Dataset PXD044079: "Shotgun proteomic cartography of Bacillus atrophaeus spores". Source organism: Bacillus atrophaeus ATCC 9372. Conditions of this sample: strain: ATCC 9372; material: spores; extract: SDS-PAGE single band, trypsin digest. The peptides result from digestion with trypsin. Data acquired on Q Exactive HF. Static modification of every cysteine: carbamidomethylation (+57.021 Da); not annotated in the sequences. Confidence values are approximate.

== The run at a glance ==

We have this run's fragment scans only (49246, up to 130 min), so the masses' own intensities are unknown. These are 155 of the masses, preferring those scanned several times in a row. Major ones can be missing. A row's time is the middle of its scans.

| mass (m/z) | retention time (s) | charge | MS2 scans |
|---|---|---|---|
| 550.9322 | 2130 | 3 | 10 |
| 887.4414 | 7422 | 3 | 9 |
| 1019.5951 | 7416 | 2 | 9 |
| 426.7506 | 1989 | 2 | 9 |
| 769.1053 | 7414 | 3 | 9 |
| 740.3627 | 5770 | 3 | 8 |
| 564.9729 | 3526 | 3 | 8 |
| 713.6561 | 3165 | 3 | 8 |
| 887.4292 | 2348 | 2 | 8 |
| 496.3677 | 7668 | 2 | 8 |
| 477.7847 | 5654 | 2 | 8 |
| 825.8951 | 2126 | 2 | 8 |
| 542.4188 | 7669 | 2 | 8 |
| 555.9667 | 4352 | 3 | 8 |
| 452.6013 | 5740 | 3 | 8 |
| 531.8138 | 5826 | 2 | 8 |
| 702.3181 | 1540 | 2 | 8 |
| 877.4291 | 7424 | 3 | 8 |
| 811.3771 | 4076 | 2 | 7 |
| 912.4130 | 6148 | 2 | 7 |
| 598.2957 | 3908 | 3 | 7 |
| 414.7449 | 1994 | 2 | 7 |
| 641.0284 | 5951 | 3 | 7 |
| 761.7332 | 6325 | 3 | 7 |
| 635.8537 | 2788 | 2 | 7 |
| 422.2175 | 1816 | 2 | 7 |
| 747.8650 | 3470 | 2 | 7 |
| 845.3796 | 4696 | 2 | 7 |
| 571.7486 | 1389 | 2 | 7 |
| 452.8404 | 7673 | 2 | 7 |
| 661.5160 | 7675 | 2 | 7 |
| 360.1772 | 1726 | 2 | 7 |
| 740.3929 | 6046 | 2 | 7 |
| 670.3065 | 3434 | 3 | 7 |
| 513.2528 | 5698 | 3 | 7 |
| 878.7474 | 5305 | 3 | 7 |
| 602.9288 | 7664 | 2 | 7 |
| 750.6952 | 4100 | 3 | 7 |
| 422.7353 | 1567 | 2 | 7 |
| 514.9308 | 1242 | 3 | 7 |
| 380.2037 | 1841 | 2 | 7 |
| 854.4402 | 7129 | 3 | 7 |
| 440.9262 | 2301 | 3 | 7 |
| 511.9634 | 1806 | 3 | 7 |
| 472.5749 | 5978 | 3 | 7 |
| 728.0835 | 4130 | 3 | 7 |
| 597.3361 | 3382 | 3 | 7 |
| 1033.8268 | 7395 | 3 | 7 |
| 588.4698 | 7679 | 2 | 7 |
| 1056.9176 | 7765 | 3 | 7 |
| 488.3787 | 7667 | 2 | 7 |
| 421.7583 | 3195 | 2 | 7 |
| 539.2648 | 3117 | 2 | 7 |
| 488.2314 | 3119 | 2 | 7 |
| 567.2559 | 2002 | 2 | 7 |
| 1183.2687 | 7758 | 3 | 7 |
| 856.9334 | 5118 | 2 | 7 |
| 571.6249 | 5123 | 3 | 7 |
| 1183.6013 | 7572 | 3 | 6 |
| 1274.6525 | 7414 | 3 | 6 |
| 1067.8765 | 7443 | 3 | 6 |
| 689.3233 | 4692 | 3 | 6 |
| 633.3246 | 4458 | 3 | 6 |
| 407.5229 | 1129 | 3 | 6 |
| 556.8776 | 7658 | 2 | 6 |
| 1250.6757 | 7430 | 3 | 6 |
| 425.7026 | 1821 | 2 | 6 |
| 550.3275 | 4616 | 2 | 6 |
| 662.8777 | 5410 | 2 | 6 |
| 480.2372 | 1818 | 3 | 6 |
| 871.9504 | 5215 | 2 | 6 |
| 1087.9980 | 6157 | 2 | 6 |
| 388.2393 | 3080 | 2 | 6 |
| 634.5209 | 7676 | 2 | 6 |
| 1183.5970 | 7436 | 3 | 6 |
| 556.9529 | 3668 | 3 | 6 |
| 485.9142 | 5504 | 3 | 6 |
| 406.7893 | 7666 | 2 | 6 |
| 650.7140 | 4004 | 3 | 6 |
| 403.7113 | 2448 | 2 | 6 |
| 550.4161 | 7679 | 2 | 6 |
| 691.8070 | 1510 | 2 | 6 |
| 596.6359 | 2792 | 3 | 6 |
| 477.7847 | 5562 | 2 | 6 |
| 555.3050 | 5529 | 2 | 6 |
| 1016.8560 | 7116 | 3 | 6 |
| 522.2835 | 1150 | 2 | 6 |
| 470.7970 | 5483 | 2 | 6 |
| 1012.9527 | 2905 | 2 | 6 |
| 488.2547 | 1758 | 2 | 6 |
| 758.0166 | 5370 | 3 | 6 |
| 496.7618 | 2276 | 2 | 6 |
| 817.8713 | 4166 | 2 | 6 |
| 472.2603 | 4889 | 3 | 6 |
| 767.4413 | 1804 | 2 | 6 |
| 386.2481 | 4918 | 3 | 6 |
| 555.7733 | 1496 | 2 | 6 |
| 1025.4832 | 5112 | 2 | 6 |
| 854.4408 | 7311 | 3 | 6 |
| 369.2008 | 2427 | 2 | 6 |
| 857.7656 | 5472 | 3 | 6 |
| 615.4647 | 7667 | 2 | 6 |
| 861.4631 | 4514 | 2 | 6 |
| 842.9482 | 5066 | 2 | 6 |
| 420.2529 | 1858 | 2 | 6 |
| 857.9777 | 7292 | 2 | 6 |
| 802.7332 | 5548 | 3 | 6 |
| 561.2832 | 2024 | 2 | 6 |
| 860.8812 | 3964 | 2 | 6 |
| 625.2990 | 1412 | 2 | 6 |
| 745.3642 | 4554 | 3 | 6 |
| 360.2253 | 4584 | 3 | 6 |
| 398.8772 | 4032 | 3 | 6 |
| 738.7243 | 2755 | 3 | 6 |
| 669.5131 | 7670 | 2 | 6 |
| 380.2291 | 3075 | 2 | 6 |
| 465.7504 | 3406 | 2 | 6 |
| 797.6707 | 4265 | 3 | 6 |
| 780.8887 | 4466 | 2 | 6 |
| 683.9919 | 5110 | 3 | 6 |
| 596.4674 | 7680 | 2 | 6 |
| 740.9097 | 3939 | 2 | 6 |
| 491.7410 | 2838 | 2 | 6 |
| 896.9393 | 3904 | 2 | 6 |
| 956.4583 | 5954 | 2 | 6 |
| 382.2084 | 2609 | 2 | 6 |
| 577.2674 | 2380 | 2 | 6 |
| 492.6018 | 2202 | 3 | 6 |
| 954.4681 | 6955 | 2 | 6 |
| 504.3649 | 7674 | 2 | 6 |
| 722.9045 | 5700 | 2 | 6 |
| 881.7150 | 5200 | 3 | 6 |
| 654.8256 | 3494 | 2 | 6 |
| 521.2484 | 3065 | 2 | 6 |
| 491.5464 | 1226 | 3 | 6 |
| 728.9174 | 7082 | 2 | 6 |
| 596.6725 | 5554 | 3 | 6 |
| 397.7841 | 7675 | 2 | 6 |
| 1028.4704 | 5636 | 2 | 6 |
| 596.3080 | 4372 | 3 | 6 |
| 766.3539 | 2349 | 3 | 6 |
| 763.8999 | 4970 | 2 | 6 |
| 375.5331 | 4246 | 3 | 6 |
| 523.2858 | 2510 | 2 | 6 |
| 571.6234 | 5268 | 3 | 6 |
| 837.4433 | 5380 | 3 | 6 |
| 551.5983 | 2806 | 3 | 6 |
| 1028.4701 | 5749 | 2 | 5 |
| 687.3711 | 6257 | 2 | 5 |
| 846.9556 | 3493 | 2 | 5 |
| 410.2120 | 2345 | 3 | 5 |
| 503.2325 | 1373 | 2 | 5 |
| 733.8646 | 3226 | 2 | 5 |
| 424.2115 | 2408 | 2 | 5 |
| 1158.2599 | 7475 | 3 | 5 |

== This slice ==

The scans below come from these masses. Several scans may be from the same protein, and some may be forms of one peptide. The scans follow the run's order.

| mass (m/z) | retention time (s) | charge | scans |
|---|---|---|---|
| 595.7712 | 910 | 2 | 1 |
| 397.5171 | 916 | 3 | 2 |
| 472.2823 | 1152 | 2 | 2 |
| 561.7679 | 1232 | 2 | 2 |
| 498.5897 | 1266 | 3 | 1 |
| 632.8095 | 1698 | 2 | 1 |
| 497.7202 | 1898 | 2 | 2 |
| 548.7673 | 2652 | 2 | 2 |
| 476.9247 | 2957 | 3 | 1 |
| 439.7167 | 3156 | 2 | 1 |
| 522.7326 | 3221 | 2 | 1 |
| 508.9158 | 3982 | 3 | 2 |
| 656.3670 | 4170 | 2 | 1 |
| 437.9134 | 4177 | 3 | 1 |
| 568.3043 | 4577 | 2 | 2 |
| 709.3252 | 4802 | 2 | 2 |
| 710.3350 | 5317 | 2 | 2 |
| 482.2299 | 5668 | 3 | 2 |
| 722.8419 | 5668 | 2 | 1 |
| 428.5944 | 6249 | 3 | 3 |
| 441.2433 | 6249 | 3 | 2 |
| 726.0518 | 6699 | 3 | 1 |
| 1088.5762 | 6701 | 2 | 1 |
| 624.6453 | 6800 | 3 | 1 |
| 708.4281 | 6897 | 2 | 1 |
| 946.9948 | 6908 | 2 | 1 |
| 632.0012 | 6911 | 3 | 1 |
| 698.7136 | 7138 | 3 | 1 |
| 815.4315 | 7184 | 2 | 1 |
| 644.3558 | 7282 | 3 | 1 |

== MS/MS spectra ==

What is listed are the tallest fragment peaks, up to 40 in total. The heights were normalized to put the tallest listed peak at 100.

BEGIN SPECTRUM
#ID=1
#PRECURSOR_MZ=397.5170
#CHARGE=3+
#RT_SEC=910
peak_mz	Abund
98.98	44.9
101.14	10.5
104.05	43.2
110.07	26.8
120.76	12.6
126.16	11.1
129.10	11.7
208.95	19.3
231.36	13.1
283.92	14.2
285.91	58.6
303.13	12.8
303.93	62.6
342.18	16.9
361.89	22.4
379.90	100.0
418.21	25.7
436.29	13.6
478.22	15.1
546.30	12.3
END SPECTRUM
Best candidate: MNFDHKENR (highly likely)
Peak identities: M immonium (104.05), H immonium (110.07), y5^2 (342.18), y3 (418.21), y4 (546.30)

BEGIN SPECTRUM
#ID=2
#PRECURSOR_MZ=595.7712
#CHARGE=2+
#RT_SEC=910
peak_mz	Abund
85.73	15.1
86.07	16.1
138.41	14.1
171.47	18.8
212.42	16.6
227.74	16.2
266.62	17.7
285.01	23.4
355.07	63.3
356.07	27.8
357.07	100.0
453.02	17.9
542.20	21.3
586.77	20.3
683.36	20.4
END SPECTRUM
Best candidate: MNFDHKENR (about even)
Peak identities: p-18^2 (586.77), y5 (683.36)

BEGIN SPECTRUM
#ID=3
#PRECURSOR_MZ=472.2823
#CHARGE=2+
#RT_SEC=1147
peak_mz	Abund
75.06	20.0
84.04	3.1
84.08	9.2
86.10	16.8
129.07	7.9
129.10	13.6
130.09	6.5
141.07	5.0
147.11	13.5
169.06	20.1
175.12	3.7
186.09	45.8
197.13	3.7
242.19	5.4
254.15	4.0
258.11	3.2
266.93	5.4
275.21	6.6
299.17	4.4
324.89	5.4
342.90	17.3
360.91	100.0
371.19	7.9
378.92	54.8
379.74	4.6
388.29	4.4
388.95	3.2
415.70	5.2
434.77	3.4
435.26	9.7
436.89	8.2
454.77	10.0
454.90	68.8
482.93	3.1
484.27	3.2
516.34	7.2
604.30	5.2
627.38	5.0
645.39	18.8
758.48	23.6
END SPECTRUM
Best candidate: GQIEQLKK (almost certain)
Peak identities: E-18 immonium (84.04), K-17 immonium (84.08), L/I immonium (86.10), y1-18 (129.10), y1-17 (130.09), y1 (147.11), b2-17 (169.06), b2 (186.09), y2 (275.21), b3 (299.17), int(QIE) (371.19), y6^2 (379.74), y3 (388.29), y7-18^2 (434.77), y7-17^2 (435.26), int(IEQL) (484.27), y4 (516.34), y5-18 (627.38), y5 (645.39), y6 (758.48)

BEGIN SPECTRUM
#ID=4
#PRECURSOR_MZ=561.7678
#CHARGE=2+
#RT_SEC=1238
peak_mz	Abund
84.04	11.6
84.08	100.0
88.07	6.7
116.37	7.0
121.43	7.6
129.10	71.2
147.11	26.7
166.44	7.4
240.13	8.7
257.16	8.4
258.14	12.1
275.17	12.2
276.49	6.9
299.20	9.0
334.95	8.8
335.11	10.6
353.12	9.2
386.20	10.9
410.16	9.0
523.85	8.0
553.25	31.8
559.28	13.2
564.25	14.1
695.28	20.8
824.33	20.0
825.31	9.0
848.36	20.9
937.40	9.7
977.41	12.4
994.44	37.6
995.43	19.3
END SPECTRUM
Best candidate: KGIEMCEQK (almost certain)
Peak identities: E-18 immonium (84.04), K-17 immonium (84.08), y1-18 (129.10), y1 (147.11), y2-18 (257.16), y2-17 (258.14), y2 (275.17), b3 (299.20), y3-18 (386.20), p-17^2 (553.25), b5 (559.28), y4 (564.25), y5 (695.28), y6 (824.33), b7 (848.36), y7 (937.40), y8-17 (977.41), y8 (994.44)

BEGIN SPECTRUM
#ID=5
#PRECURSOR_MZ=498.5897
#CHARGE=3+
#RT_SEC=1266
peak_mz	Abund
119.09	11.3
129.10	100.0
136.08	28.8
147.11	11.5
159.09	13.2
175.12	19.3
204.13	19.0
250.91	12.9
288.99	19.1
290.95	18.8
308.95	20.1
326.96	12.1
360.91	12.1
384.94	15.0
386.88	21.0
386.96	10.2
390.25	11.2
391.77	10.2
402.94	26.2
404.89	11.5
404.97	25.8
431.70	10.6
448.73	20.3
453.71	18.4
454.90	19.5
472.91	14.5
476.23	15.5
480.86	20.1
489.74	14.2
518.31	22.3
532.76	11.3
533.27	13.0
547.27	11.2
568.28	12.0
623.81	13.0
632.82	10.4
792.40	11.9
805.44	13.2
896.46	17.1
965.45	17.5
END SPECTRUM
Best candidate: TKEAVCTWQSKR (almost certain)
Peak identities: W immonium (159.09), y1 (175.12), y3 (390.25), y4 (518.31), y8^2 (532.76), y9^2 (568.28), y10-18^2 (623.81), y10^2 (632.82), y6 (805.44), y7 (965.45)

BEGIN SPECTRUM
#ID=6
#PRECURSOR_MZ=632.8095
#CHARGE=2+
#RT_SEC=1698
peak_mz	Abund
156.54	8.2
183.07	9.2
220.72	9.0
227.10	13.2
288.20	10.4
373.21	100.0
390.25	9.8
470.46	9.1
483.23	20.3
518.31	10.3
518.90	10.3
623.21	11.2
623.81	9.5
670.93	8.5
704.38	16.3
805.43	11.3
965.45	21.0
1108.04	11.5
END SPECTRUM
Against scan 5, the neutral mass is about 229.14 Da lighter. The peaks in common include that scan's y3, y4, y6 and y7.
Best candidate: EAVCTWQSKR (almost certain)
Peak identities: b2-18 (183.07), y3 (390.25), y7^2 (483.23), y4 (518.31), p-18^2 (623.81), y5 (704.38), y6 (805.43), y7 (965.45)

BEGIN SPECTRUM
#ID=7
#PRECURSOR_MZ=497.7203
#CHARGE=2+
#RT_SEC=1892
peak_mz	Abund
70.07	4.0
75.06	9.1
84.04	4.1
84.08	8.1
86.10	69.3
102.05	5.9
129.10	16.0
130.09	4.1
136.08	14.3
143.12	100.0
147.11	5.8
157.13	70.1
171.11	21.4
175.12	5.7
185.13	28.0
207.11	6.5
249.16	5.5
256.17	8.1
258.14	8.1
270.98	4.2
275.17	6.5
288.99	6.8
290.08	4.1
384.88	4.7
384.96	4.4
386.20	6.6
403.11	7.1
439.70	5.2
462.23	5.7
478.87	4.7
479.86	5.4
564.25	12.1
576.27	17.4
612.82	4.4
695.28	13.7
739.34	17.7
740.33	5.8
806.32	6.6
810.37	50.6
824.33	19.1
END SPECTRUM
Relative to scan 4, this peptide measures about 128.09 Da lighter. Shared peaks include that scan's y1, y2, y4, y5 and y6. Moved by the same mass: that scan's b3 to 171.11 (b2 here).
Best candidate: GIEMCEQK (almost certain)
Peak identities: E-18 immonium (84.04), K-17 immonium (84.08), L/I immonium (86.10), E immonium (102.05), y1-18 (129.10), y1-17 (130.09), a2 (143.12), y1 (147.11), b2 (171.11), y2-17 (258.14), y2 (275.17), int(CE) (290.08), y3-18 (386.20), y4 (564.25), y5 (695.28), y6-18 (806.32), y6 (824.33)
Likely co-fragmented peptide: AIAYNTGER (2+), giving y1 (175.12), b2 (185.13), b3 (256.17), y4 (462.23), y5 (576.27), y6 (739.34), y7 (810.37)

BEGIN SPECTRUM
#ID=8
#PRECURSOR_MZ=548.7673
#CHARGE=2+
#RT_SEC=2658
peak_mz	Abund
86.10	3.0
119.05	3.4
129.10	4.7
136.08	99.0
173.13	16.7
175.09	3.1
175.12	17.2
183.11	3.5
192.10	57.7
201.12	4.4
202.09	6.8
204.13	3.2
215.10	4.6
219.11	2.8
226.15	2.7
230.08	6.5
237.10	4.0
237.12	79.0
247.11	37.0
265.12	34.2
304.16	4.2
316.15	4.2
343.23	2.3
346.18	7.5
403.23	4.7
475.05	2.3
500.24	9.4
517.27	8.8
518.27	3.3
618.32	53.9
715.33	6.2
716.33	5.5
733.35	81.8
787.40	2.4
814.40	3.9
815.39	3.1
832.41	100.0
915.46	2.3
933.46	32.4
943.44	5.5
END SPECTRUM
Best candidate: YTVDTNVER (almost certain)
Peak identities: Y immonium (136.08), int(TV-28) (173.13), y1 (175.12), int(TV-18) (183.11), int(TV) (201.12), int(VD) (215.10), a2 (237.12), b2-18 (247.11), b2 (265.12), y2 (304.16), int(TVD) (316.15), b3-18 (346.18), y3 (403.23), y4 (517.27), y5 (618.32), y6-18 (715.33), y6-17 (716.33), y6 (733.35), y7-18 (814.40), y7-17 (815.39), y7 (832.41), y8-18 (915.46), y8 (933.46)

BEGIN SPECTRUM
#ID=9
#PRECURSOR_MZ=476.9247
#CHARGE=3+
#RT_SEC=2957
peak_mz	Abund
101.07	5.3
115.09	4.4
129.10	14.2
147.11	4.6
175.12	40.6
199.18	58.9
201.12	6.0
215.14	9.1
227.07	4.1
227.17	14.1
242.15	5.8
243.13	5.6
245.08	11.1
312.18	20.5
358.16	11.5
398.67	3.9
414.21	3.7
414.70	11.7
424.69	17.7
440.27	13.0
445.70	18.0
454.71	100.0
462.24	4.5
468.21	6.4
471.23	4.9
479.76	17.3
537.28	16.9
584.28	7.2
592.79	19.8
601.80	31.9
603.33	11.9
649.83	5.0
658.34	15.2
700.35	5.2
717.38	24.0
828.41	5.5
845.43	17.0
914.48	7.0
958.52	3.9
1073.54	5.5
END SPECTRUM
Best candidate: LLEDLQNYKHR (almost certain)
Peak identities: Q immonium (101.07), y1 (175.12), a2 (199.18), int(LE-28) (215.14), int(ED-18) (227.07), b2 (227.17), int(LQ) (242.15), int(LE) (243.13), int(ED) (245.08), y2 (312.18), int(LED) (358.16), y6-17^2 (414.70), y3 (440.27), y7^2 (479.76), y8^2 (537.28), y9-18^2 (592.79), y9^2 (601.80), y4 (603.33), y10-17^2 (649.83), y10^2 (658.34), y5-17 (700.35), y5 (717.38), y6-17 (828.41), y6 (845.43), y7 (958.52), y8 (1073.54)

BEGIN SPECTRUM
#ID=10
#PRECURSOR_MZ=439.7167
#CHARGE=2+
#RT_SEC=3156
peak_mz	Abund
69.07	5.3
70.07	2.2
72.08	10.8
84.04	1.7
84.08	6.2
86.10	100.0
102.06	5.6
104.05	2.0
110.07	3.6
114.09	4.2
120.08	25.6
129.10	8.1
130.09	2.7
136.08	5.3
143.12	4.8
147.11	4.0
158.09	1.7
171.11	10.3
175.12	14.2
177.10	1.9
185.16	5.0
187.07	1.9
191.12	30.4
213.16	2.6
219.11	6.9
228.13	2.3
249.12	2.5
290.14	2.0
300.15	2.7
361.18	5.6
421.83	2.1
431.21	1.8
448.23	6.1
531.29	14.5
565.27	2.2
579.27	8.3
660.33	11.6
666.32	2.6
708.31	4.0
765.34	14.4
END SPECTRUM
Best candidate: IGEMCLR (almost certain)
Peak identities: E-18 immonium (84.04), L/I immonium (86.10), E immonium (102.06), M immonium (104.05), a2 (143.12), y1-17 (158.09), b2 (171.11), y1 (175.12), int(GE) (187.07), y4^2 (290.14), b3 (300.15), p-17^2 (431.21), y3 (448.23), y4 (579.27), y5 (708.31), y6 (765.34)

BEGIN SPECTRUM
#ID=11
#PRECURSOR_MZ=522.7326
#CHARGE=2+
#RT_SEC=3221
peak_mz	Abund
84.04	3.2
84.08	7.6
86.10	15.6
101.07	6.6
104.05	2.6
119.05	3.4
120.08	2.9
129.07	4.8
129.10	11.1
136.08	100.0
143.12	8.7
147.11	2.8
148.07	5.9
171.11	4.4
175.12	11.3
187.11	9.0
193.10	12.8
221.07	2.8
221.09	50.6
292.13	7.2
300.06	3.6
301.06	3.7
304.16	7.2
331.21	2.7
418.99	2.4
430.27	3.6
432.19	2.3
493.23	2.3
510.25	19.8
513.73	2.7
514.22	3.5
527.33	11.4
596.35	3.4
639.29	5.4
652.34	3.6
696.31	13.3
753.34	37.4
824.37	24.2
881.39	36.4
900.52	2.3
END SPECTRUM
Best candidate: YGAGGEGFMR (almost certain)
Peak identities: E-18 immonium (84.04), int(GA-28) (101.07), M immonium (104.05), F immonium (120.08), int(GA) (129.07), Y immonium (136.08), y1 (175.12), a2 (193.10), b2 (221.09), b3 (292.13), y9-18^2 (432.19), y4-17 (493.23), y4 (510.25), p-18^2 (513.73), p-17^2 (514.22), y5 (639.29), y6 (696.31), y7 (753.34), y8 (824.37), y9 (881.39)

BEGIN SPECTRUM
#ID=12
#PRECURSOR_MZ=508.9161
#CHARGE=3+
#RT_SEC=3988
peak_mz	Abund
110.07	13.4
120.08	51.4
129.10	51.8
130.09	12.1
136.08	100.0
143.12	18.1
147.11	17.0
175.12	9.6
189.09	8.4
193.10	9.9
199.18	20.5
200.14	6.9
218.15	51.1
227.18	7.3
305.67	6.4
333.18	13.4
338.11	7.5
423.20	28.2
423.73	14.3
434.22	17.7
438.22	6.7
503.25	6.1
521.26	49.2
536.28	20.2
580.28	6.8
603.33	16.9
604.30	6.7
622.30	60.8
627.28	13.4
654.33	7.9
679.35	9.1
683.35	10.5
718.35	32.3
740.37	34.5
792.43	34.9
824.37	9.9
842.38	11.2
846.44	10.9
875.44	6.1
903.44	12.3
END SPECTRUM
Best candidate: LDHGIFGYTSTDAK (almost certain)
Peak identities: H immonium (110.07), F immonium (120.08), y1-18 (129.10), y1-17 (130.09), Y immonium (136.08), y1 (147.11), int(TS) (189.09), y2-18 (200.14), y2 (218.15), y3 (333.18), b4 (423.20), y4 (434.22), y5 (521.26), b5 (536.28), y11^2 (580.28), y6 (622.30), b6 (683.35), b7 (740.37), y8-18 (824.37), y8 (842.38), a8 (875.44), b8 (903.44)

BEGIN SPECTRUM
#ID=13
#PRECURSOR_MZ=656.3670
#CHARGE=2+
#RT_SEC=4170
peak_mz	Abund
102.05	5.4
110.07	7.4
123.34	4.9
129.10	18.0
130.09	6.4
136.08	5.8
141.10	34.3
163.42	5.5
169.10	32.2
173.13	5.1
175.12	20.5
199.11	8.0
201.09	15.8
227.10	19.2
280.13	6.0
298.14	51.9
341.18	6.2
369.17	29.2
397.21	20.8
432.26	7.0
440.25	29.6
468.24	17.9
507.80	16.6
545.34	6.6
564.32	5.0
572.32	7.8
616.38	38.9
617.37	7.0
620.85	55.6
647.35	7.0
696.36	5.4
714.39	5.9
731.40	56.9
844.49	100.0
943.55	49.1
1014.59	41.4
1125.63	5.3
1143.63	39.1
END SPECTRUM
Best candidate: APEAVIDALKER (almost certain)
Peak identities: E immonium (102.05), a2 (141.10), b2 (169.10), y1 (175.12), int(PE-28) (199.11), int(EA) (201.09), int(PE) (227.10), b3-18 (280.13), b3 (298.14), a4 (341.18), b4 (369.17), int(PEAV) (397.21), y3 (432.26), a5 (440.25), b5 (468.24), y9^2 (507.80), y4 (545.34), y10^2 (572.32), y5 (616.38), y11^2 (620.85), b7 (696.36), y6 (731.40), y7 (844.49), y8 (943.55), y9 (1014.59), y10-18 (1125.63), y10 (1143.63)

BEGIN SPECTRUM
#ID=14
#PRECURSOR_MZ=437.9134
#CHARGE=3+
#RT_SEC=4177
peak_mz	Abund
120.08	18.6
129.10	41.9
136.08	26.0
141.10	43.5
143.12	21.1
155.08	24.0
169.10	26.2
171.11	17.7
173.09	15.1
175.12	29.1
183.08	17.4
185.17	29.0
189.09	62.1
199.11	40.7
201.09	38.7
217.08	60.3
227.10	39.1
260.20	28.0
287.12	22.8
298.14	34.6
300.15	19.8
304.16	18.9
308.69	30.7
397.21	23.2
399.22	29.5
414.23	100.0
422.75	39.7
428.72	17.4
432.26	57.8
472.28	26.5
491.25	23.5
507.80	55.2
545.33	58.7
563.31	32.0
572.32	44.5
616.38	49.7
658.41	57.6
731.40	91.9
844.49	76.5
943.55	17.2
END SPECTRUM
The same neutral mass as scan 13, at another charge and at about the same time. Shared peaks include that scan's y3, y4, y5, y6, y7, y8, y9^2 and y10^2.
Best candidate: APEAVIDALKER (almost certain)
Peak identities: a2 (141.10), int(AV-28) (143.12), b2 (169.10), int(AV) (171.11), int(EA-28) (173.09), y1 (175.12), int(EA-18) (183.08), int(PE-28) (199.11), int(EA) (201.09), int(PE) (227.10), b3 (298.14), int(EAV) (300.15), y2 (304.16), y5^2 (308.69), int(PEAV) (397.21), int(AVID) (399.22), y7-17^2 (414.23), y7^2 (422.75), y3 (432.26), y8^2 (472.28), y9^2 (507.80), y4 (545.33), b6-18 (563.31), y10^2 (572.32), y5 (616.38), y6 (731.40), y7 (844.49), y8 (943.55)

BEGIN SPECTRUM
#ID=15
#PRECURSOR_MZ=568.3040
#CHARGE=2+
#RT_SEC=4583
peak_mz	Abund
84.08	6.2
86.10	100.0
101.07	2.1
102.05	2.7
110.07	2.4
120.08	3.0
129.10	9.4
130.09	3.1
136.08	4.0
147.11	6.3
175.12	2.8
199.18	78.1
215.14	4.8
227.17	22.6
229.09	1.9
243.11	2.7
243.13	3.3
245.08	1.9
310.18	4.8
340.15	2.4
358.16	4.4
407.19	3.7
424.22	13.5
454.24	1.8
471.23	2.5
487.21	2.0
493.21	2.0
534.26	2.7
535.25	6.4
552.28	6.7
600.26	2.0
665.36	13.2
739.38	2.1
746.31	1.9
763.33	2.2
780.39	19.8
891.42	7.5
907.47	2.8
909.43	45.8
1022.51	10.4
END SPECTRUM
Against scan 9, the neutral mass is about 293.16 Da lighter. Recurring here: scan 9's b2. Moved by the same mass: that scan's y3 to 147.11 (y1 here), y4 to 310.18 (y2 here), y5 to 424.22 (y3 here), y6 to 552.28 (y4 here), y7 to 665.36 (y5 here).
Best candidate: LLEDLQNYK (almost certain)
Peak identities: K-17 immonium (84.08), L/I immonium (86.10), Q immonium (101.07), E immonium (102.05), y1-18 (129.10), y1-17 (130.09), Y immonium (136.08), y1 (147.11), a2 (199.18), int(LE-28) (215.14), b2 (227.17), int(QN) (243.11), int(LE) (243.13), int(ED) (245.08), y2 (310.18), int(LED-18) (340.15), int(LED) (358.16), y3-17 (407.19), y3 (424.22), y4-18 (534.26), y4-17 (535.25), y4 (552.28), y5 (665.36), y6 (780.39), y7-18 (891.42), y7 (909.43), y8 (1022.51)

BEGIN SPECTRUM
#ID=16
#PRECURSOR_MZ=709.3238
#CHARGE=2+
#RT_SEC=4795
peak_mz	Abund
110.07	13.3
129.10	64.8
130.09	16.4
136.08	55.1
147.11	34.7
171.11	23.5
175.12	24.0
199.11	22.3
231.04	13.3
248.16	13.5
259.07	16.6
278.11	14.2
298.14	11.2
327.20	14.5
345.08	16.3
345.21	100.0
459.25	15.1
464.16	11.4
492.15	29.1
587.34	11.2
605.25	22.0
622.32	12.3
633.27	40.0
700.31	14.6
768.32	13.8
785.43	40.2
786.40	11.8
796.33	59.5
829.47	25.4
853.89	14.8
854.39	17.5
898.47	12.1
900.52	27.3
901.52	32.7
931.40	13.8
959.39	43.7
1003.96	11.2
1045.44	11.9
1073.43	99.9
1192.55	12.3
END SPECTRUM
Best candidate: M(ox)E(-h2o)NFIYYNPTK (highly likely)
Peak identities: y1-18 (129.10), y1-17 (130.09), Y immonium (136.08), y1 (147.11), int(PT-28) (171.11), int(PT) (199.11), y2 (248.16), b2 (259.07), int(YN) (278.11), y3-18 (327.20), y3 (345.21), y4 (459.25), y5 (622.32), b5 (633.27), p-18^2 (700.31), b6 (796.33), y7 (898.47), a7 (931.40), b7 (959.39), a8 (1045.44), b8 (1073.43)

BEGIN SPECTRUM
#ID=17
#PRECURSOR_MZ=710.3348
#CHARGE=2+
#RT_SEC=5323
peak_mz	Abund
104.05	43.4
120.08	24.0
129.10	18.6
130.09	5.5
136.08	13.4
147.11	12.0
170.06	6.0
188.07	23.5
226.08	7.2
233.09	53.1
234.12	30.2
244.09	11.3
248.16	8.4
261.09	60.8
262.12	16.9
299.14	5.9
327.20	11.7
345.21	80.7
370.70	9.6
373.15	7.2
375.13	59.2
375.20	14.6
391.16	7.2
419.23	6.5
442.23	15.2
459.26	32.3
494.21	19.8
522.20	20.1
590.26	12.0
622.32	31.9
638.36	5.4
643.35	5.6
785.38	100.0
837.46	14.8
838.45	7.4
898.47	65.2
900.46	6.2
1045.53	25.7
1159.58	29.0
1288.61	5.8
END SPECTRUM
Against scan 16, the neutral mass is about 2.02 Da heavier. The peaks in common include that scan's y1, y2, y3, y4, y5 and y7. Shifted by that mass: scan 16's b2 to 261.09.
Best candidate: MENFIYYNPTK (almost certain)
Peak identities: M immonium (104.05), F immonium (120.08), y1-18 (129.10), y1-17 (130.09), Y immonium (136.08), y1 (147.11), int(EN-18) (226.08), a2 (233.09), int(NF-28) (234.12), int(EN) (244.09), y2 (248.16), b2 (261.09), int(NF) (262.12), y3-18 (327.20), y3 (345.21), int(ENF-18) (373.15), b3 (375.13), int(NFI) (375.20), int(ENF) (391.16), y4-17 (442.23), y4 (459.26), a4 (494.21), b4 (522.20), y5 (622.32), y6 (785.38), y7 (898.47), y8 (1045.53), y9 (1159.58), y10 (1288.61)

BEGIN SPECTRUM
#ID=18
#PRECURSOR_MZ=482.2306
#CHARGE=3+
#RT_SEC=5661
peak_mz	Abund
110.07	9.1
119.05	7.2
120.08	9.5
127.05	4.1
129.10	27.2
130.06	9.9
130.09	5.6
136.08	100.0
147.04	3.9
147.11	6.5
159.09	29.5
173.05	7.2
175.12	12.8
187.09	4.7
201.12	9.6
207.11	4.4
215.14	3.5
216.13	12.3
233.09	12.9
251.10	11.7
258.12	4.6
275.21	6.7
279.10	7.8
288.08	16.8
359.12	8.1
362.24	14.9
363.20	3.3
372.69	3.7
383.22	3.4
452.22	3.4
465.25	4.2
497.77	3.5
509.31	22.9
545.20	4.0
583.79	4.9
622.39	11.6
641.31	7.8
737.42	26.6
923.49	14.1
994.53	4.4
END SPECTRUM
Best candidate: YDGDAWDIFSKK (almost certain)
Peak identities: F immonium (120.08), y1-18 (129.10), y1-17 (130.09), Y immonium (136.08), y1 (147.11), W immonium (159.09), int(DG) (173.05), int(SK) (216.13), a2 (251.10), int(AW) (258.12), y2 (275.21), b2 (279.10), int(DGD) (288.08), int(DGDA) (359.12), y3 (362.24), int(FSK) (363.20), y8^2 (497.77), y4 (509.31), y10^2 (583.79), y5 (622.39), y11^2 (641.31), y6 (737.42), y7 (923.49), y8 (994.53)

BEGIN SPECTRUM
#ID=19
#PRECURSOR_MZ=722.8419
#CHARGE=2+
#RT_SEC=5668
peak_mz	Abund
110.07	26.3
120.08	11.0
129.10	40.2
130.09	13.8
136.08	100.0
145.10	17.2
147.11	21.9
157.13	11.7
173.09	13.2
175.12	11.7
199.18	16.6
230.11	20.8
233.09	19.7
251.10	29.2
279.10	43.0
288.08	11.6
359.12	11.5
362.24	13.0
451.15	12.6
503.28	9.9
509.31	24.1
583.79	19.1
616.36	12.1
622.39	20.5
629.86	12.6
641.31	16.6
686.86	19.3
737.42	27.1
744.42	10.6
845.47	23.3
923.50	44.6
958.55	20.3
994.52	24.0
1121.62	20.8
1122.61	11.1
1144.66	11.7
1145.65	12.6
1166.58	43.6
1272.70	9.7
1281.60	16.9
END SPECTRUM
The same neutral mass as scan 18, at another charge and at about the same time. Shared peaks include scan 18's y3, y4, y5, y6, y7, y8, y10^2 and y11^2.
Best candidate: YDGDAWDIFSKK (almost certain)
Peak identities: F immonium (120.08), y1-18 (129.10), y1-17 (130.09), Y immonium (136.08), y1 (147.11), a2 (251.10), b2 (279.10), int(DGD) (288.08), int(DGDA) (359.12), y3 (362.24), b4 (451.15), y4 (509.31), y10^2 (583.79), y5 (622.39), y11^2 (641.31), y6 (737.42), y7 (923.50), y8 (994.52), y10 (1166.58), y11 (1281.60)
Likely co-fragmented peptide: TAGASVLTQLVQEK (2+), giving b2 (173.09), b3 (230.11), y4 (503.28), y6 (744.42), y7 (845.47), y8 (958.55), y10 (1144.66)

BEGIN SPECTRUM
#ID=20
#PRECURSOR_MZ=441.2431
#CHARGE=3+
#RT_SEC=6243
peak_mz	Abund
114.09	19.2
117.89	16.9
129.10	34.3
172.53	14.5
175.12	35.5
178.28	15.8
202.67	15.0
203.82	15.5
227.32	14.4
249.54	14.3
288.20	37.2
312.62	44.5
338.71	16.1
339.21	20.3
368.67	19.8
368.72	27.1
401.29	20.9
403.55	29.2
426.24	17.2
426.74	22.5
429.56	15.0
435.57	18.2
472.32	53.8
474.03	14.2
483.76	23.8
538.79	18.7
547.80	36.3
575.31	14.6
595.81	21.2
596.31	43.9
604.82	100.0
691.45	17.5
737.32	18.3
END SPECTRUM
Best candidate: LNKDDILAILR and a calcium ion in place of two protons (+37.947 Da), position not fixed by the fragments (highly likely)
Peak identities: y1 (175.12), y2 (288.20), b5^2 (312.62), b3-17 (339.21), y3 (401.29), y10^3 (403.55), y7^2 (426.24), p-17^3 (435.57), y4 (472.32), y8^2 (483.76), y9-18^2 (538.79), y9^2 (547.80), y10-18^2 (595.81), y10-17^2 (596.31), y10^2 (604.82), b6 (737.32)

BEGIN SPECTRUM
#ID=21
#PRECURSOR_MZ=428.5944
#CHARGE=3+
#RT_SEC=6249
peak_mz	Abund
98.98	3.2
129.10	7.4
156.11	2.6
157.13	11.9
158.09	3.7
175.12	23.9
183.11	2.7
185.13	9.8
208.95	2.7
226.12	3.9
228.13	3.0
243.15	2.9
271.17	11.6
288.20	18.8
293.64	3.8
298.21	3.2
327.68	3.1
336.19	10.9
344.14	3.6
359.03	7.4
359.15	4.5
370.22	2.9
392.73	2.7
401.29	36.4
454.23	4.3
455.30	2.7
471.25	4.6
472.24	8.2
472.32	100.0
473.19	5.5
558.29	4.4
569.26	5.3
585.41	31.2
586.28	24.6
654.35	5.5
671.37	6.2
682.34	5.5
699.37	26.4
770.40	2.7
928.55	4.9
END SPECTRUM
Relative to scan 20, the neutral mass is about 37.95 Da lighter. Recurring here: scan 20's y1, y2, y3 and y4. Shifted by that mass, divided by the ion's charge: that scan's b5^2 to 293.64, b6 to 699.37.
Best candidate: LNKDDILAILR (almost certain)
Peak identities: int(LA-28) (157.13), y1-17 (158.09), y1 (175.12), int(LA) (185.13), b2 (228.13), int(NK) (243.15), y2-17 (271.17), y2 (288.20), b5^2 (293.64), int(ILA) (298.21), int(DDI) (344.14), int(KDD) (359.15), y3 (401.29), b4-17 (454.23), y4-17 (455.30), b4 (471.25), y4 (472.32), a5 (558.29), b5-17 (569.26), y5 (585.41), b5 (586.28), a6 (671.37), b6-17 (682.34), b6 (699.37), y8 (928.55)

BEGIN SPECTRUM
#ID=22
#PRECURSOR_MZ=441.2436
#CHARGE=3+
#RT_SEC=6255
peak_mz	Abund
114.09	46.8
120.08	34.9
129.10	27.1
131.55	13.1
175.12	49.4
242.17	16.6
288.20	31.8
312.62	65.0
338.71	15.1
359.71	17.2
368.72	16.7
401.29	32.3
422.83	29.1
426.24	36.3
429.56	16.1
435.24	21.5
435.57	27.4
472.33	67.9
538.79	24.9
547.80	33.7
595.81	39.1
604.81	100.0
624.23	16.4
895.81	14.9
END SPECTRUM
Same precursor as scan 20 and at about the same time. Recurring here: scan 20's b5^2, y1, y2, y3, y4, y7^2, y9^2 and y10^2.
Best candidate: LNKDDILAILR with a calcium ion in place of two protons (+37.947 Da); the site is not settled (highly likely)
Peak identities: y1 (175.12), y2 (288.20), b5^2 (312.62), y3 (401.29), y7^2 (426.24), p-18^3 (435.24), p-17^3 (435.57), y4 (472.33), y9-18^2 (538.79), y9^2 (547.80), y10-18^2 (595.81), y10^2 (604.81), b5 (624.23)

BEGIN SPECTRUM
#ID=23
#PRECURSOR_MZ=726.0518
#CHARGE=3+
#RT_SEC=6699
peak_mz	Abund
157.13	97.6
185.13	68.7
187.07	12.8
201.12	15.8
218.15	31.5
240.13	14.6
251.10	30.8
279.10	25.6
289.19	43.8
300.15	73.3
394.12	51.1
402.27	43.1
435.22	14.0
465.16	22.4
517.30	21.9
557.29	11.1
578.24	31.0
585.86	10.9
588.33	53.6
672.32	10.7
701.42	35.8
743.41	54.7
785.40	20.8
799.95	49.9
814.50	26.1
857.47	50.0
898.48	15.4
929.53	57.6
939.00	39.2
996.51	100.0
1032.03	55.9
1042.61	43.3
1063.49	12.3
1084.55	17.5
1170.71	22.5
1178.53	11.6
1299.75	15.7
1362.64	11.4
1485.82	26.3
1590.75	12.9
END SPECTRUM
Best candidate: LADYDIGEEKLDLIADIAAK (almost certain)
Peak identities: a2 (157.13), b2 (185.13), int(AD) (187.07), y2-17 (201.12), y2 (218.15), int(DY-28) (251.10), int(DY) (279.10), y3 (289.19), b3 (300.15), int(DYD) (394.12), y4 (402.27), int(ADYD) (465.16), y5 (517.30), b5 (578.24), y11^2 (585.86), y6 (588.33), y7 (701.42), y14^2 (743.41), y15^2 (799.95), y8 (814.50), y16^2 (857.47), y9 (929.53), y17^2 (939.00), y18^2 (996.51), y19^2 (1032.03), y10 (1042.61), y11 (1170.71), y12 (1299.75), b12 (1362.64), y14 (1485.82)

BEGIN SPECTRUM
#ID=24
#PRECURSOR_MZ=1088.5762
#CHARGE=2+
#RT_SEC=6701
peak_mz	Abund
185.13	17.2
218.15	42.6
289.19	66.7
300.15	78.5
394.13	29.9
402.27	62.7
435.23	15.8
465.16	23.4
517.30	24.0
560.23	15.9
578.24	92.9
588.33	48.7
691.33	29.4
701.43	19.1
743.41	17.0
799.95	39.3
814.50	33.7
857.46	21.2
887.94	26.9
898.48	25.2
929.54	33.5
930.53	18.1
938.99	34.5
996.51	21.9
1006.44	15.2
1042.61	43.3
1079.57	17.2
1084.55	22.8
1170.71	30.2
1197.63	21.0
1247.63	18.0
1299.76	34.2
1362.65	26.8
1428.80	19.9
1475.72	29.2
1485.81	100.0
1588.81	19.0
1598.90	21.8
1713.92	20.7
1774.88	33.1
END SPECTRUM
The same neutral mass as scan 23, at another charge and at about the same time. Shared peaks include that scan's y11, y12, y14, y14^2, y15^2, y16^2, y17^2 and y18^2.
Best candidate: LADYDIGEEKLDLIADIAAK (almost certain)
Peak identities: b2 (185.13), y2 (218.15), y3 (289.19), b3 (300.15), int(DYD) (394.13), y4 (402.27), int(ADYD) (465.16), y5 (517.30), b5-18 (560.23), b5 (578.24), y6 (588.33), b6 (691.33), y7 (701.43), y14^2 (743.41), y15^2 (799.95), y8 (814.50), y16^2 (857.46), b16^2 (887.94), y9 (929.54), y17^2 (938.99), y18^2 (996.51), b9 (1006.44), y10 (1042.61), p-18^2 (1079.57), y11 (1170.71), b11 (1247.63), y12 (1299.76), b12 (1362.65), y13 (1428.80), b13 (1475.72), y14 (1485.81), b14 (1588.81), y15 (1598.90), y16 (1713.92), b16 (1774.88)

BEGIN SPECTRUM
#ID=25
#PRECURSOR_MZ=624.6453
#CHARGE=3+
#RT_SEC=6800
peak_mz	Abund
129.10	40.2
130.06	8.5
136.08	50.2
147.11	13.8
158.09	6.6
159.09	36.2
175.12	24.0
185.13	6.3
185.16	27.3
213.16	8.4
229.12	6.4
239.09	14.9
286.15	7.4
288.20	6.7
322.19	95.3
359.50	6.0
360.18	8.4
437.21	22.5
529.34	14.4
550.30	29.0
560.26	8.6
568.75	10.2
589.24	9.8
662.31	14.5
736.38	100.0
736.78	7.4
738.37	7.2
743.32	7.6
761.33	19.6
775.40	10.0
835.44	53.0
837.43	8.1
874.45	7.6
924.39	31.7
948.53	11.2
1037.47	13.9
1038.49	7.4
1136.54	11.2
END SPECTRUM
Best candidate: MMKPDASYLVWLDFR (almost certain)
Peak identities: Y immonium (136.08), y1-17 (158.09), W immonium (159.09), y1 (175.12), int(LV-28) (185.16), int(LV) (213.16), int(LD) (229.12), int(VW) (286.15), y2 (322.19), y5-17^2 (360.18), y3 (437.21), y4 (550.30), b10-17^2 (560.26), y5 (736.38), b7-18 (743.32), b7 (761.33), y6 (835.44), b8 (924.39), y7 (948.53), b9 (1037.47), b10 (1136.54)

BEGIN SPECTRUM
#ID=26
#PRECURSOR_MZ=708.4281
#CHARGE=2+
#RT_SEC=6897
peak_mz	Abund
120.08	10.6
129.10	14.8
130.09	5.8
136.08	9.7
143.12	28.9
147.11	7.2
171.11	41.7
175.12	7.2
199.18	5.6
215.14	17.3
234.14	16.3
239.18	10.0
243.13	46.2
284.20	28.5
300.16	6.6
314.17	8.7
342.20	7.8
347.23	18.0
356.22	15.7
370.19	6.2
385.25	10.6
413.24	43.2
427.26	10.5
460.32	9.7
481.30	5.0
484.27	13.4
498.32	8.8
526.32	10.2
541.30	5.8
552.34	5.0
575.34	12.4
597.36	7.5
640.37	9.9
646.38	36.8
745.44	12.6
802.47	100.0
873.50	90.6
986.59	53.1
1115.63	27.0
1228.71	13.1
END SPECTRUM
Best candidate: KQTTVIVELKEK (highly likely)
Peak identities: y1-18 (129.10), y1-17 (130.09), y1 (147.11), b5-17 (541.30), y5 (646.38), y6 (745.44)

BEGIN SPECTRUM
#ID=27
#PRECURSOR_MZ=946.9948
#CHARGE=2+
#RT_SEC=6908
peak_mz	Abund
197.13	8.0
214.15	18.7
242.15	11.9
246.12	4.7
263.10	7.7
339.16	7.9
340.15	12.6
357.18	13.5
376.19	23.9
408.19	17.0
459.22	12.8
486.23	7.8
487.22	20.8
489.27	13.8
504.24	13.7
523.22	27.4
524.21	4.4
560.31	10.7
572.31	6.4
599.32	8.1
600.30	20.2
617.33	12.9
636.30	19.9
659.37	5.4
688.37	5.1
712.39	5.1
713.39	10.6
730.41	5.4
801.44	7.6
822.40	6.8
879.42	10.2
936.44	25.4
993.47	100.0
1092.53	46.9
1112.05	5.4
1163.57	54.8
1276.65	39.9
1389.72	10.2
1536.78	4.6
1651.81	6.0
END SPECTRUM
Best candidate: QIDFLLAVGGGSVIDCTK (almost certain)
Peak identities: a2 (214.15), b2 (242.15), int(DF) (263.10), b3-18 (339.16), b3-17 (340.15), b3 (357.18), int(IDF) (376.19), y3 (408.19), b4-18 (486.23), b4-17 (487.22), int(IDFL) (489.27), b4 (504.24), y4 (523.22), b5-18 (599.32), b5-17 (600.30), b5 (617.33), y5 (636.30), b6-18 (712.39), b6-17 (713.39), b6 (730.41), b7 (801.44), y7 (822.40), y8 (879.42), y9 (936.44), y10 (993.47), y11 (1092.53), y12 (1163.57), y13 (1276.65), y14 (1389.72), y15 (1536.78), y16 (1651.81)

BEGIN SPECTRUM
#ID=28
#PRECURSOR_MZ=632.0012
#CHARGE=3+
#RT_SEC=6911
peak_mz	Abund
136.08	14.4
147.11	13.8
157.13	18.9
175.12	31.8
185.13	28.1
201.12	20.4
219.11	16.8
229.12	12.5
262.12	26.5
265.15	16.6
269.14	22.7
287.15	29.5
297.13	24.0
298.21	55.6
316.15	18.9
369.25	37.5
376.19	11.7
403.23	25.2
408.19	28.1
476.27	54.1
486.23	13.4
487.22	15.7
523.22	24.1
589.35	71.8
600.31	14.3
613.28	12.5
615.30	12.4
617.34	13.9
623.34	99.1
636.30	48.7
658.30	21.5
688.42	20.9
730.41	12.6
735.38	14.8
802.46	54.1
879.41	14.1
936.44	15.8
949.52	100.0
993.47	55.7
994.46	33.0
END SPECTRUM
Best candidate: QIDFLLAVGGGSVIDCTK at M+1 (almost certain)
Peak identities: y1 (147.11), y4^2 (262.12), int(LLA) (298.21), int(IDF) (376.19), y3 (408.19), b4-18 (486.23), b4-17 (487.22), y4 (523.22), b5-17 (600.31), b5 (617.34), y5 (636.30), b6 (730.41), y6 (735.38), y8 (879.41), y9 (936.44), y10 (993.47)

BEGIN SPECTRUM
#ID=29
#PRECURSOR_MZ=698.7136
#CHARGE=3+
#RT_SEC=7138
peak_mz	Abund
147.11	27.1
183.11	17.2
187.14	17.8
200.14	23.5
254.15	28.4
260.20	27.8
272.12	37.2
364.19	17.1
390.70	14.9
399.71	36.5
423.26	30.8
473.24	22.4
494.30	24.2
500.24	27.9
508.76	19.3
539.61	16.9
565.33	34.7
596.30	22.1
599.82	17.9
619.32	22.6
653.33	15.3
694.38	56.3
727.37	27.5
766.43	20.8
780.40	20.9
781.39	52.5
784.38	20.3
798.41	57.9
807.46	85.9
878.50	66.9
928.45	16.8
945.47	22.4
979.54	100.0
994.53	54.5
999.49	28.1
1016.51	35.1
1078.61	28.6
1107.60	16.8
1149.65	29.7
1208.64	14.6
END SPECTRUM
Best candidate: QGISNLNAFAVTAIEAAYLK (almost certain)
Peak identities: y1 (147.11), y2 (260.20), int(EAA) (272.12), y3 (423.26), y4 (494.30), b5 (500.24), y5 (565.33), b6-17 (596.30), y6 (694.38), b7 (727.37), b8-18 (780.40), b8-17 (781.39), b8 (798.41), y7 (807.46), y8 (878.50), b9-17 (928.45), b9 (945.47), y9 (979.54), b10-17 (999.49), b10 (1016.51), y10 (1078.61), y11 (1149.65)

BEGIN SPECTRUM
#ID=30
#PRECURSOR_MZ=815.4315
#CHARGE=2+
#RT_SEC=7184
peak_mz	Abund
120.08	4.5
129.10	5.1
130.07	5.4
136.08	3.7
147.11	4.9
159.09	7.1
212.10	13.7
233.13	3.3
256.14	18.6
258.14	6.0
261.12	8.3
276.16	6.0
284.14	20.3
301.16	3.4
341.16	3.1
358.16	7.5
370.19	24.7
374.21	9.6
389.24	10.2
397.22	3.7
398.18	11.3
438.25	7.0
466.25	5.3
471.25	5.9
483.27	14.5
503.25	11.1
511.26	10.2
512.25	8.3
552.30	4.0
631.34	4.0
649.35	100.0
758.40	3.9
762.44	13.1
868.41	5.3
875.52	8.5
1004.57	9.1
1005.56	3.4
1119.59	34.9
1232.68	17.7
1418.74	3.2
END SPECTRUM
Best candidate: GGPWLDELIPYLEK (almost certain)
Peak identities: y1-18 (129.10), Y immonium (136.08), y1 (147.11), W immonium (159.09), b3 (212.10), int(PY-28) (233.13), int(PW-28) (256.14), y2-18 (258.14), int(PY) (261.12), y2 (276.16), int(PW) (284.14), int(GPW) (341.16), int(LDE) (358.16), a4 (370.19), int(IPY) (374.21), y3 (389.24), int(PWL) (397.22), b4 (398.18), int(LDEL) (471.25), a5 (483.27), int(PYLE) (503.25), b5 (511.26), int(PWLD) (512.25), y4 (552.30), y5-18 (631.34), y5 (649.35), y12^2 (758.40), y6 (762.44), b8 (868.41), y7 (875.52), y8 (1004.57), y9 (1119.59), y10 (1232.68), y11 (1418.74)

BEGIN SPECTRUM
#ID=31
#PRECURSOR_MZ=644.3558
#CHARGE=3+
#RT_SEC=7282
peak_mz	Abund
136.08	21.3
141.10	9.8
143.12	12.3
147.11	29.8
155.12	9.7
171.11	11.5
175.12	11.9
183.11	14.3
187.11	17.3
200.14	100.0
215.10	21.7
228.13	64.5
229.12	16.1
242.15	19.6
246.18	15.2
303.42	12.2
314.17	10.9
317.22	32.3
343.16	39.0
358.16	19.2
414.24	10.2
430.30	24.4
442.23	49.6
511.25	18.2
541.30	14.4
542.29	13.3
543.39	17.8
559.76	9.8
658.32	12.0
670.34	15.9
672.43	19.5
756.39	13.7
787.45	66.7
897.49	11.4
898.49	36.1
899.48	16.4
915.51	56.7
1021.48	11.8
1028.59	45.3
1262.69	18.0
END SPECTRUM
Best candidate: NIDVVQSFLQDELLAVK (almost certain)
Peak identities: int(AV-28) (143.12), y1 (147.11), int(AV) (171.11), int(DV-28) (187.11), a2 (200.14), int(DV) (215.10), b2 (228.13), int(ID) (229.12), int(LQ) (242.15), y2 (246.18), int(DVV) (314.17), y3 (317.22), b3 (343.16), int(DEL) (358.16), y4 (430.30), b4 (442.23), b5 (541.30), y5 (543.39), y6 (672.43), b7 (756.39), y7 (787.45), y8-18 (897.49), y8-17 (898.49), y8 (915.51), y9 (1028.59), y11 (1262.69)

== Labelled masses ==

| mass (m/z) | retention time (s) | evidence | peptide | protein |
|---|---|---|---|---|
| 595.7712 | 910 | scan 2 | MNFDHKENR (uncertain) | cysteine-S-conjugate beta-lyase (A0ABN3ZDB3), if the peptide is right |
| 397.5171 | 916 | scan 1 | MNFDHKENR | cysteine-S-conjugate beta-lyase (A0ABN3ZDB3) |
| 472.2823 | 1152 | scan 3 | GQIEQLKK | YugK (A0ABM5M0D3) |
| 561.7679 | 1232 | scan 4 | KGIEMCEQK | YugK (A0ABM5M0D3) |
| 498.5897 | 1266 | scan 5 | TKEAVCTWQSKR | cysteine-S-conjugate beta-lyase (A0ABN3ZDB3) |
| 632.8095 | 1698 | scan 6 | EAVCTWQSKR | cysteine-S-conjugate beta-lyase (A0ABN3ZDB3) |
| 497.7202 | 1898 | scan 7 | GIEMCEQK | YugK (A0ABM5M0D3) |
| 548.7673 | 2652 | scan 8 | YTVDTNVER | YugK (A0ABM5M0D3) |
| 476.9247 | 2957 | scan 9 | LLEDLQNYKHR | YugK (A0ABM5M0D3) |
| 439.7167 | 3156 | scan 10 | IGEMCLR | cysteine-S-conjugate beta-lyase (A0ABN3ZDB3) |
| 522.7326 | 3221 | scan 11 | YGAGGEGFMR | cysteine-S-conjugate beta-lyase (A0ABN3ZDB3) |
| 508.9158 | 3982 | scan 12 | LDHGIFGYTSTDAK | cysteine-S-conjugate beta-lyase (A0ABN3ZDB3) |
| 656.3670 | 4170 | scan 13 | APEAVIDALKER | cysteine-S-conjugate beta-lyase (A0ABN3ZDB3) |
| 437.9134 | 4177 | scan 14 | APEAVIDALKER | cysteine-S-conjugate beta-lyase (A0ABN3ZDB3) |
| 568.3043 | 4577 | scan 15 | LLEDLQNYK | YugK (A0ABM5M0D3) |
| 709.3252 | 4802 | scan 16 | M(ox)E(-h2o)NFIYYNPTK | YugK (A0ABM5M0D3) |
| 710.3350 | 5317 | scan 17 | MENFIYYNPTK | YugK (A0ABM5M0D3) |
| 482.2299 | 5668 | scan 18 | YDGDAWDIFSKK | YugK (A0ABM5M0D3) |
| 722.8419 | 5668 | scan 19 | YDGDAWDIFSKK | YugK (A0ABM5M0D3) |
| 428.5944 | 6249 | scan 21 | LNKDDILAILR | YugK (A0ABM5M0D3) |
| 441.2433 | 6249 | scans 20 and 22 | LNKDDILAILR with a calcium ion in place of two protons (+37.947 Da); the site is not settled | YugK (A0ABM5M0D3) |
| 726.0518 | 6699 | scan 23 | LADYDIGEEKLDLIADIAAK | YugK (A0ABM5M0D3) |
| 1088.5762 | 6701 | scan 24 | LADYDIGEEKLDLIADIAAK | YugK (A0ABM5M0D3) |
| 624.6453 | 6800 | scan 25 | MMKPDASYLVWLDFR | cysteine-S-conjugate beta-lyase (A0ABN3ZDB3) |
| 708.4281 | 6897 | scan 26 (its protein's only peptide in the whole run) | KQTTVIVELKEK | Extracellular serine protease (A0ABM5M2D5) (rests on one peptide) |
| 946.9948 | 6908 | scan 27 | QIDFLLAVGGGSVIDCTK | YugK (A0ABM5M0D3) |
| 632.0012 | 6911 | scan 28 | QIDFLLAVGGGSVIDCTK at M+1 | YugK (A0ABM5M0D3) |
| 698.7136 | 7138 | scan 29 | QGISNLNAFAVTAIEAAYLK | cysteine-S-conjugate beta-lyase (A0ABN3ZDB3) |
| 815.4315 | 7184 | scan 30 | GGPWLDELIPYLEK | cysteine-S-conjugate beta-lyase (A0ABN3ZDB3) |
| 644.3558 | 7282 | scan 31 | NIDVVQSFLQDELLAVK | cysteine-S-conjugate beta-lyase (A0ABN3ZDB3) |

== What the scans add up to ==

- Scans 1, 5, 6, 10, 11, 12, 13, 14, 25, 29, 30 and 31: 11 peptides of cysteine-S-conjugate beta-lyase (BATR1942_13565, A0ABN3ZDB3). These scans cover residues 1-9, 41-78, 185-191, 264-329 and 356-365 of its 387 residues. Scan 2 may belong here too.
- Scans 3, 4, 7, 8, 9, 15, 16, 17, 18, 19, 20, 21, 22, 23, 24, 27 and 28: 11 peptides of YugK (BATR1942_13525, A0ABM5M0D3). These scans cover residues 1-11, 17-24, 79-105, 113-124, 231-241, 295-303, 345-364 and 377-387 of its 390 residues.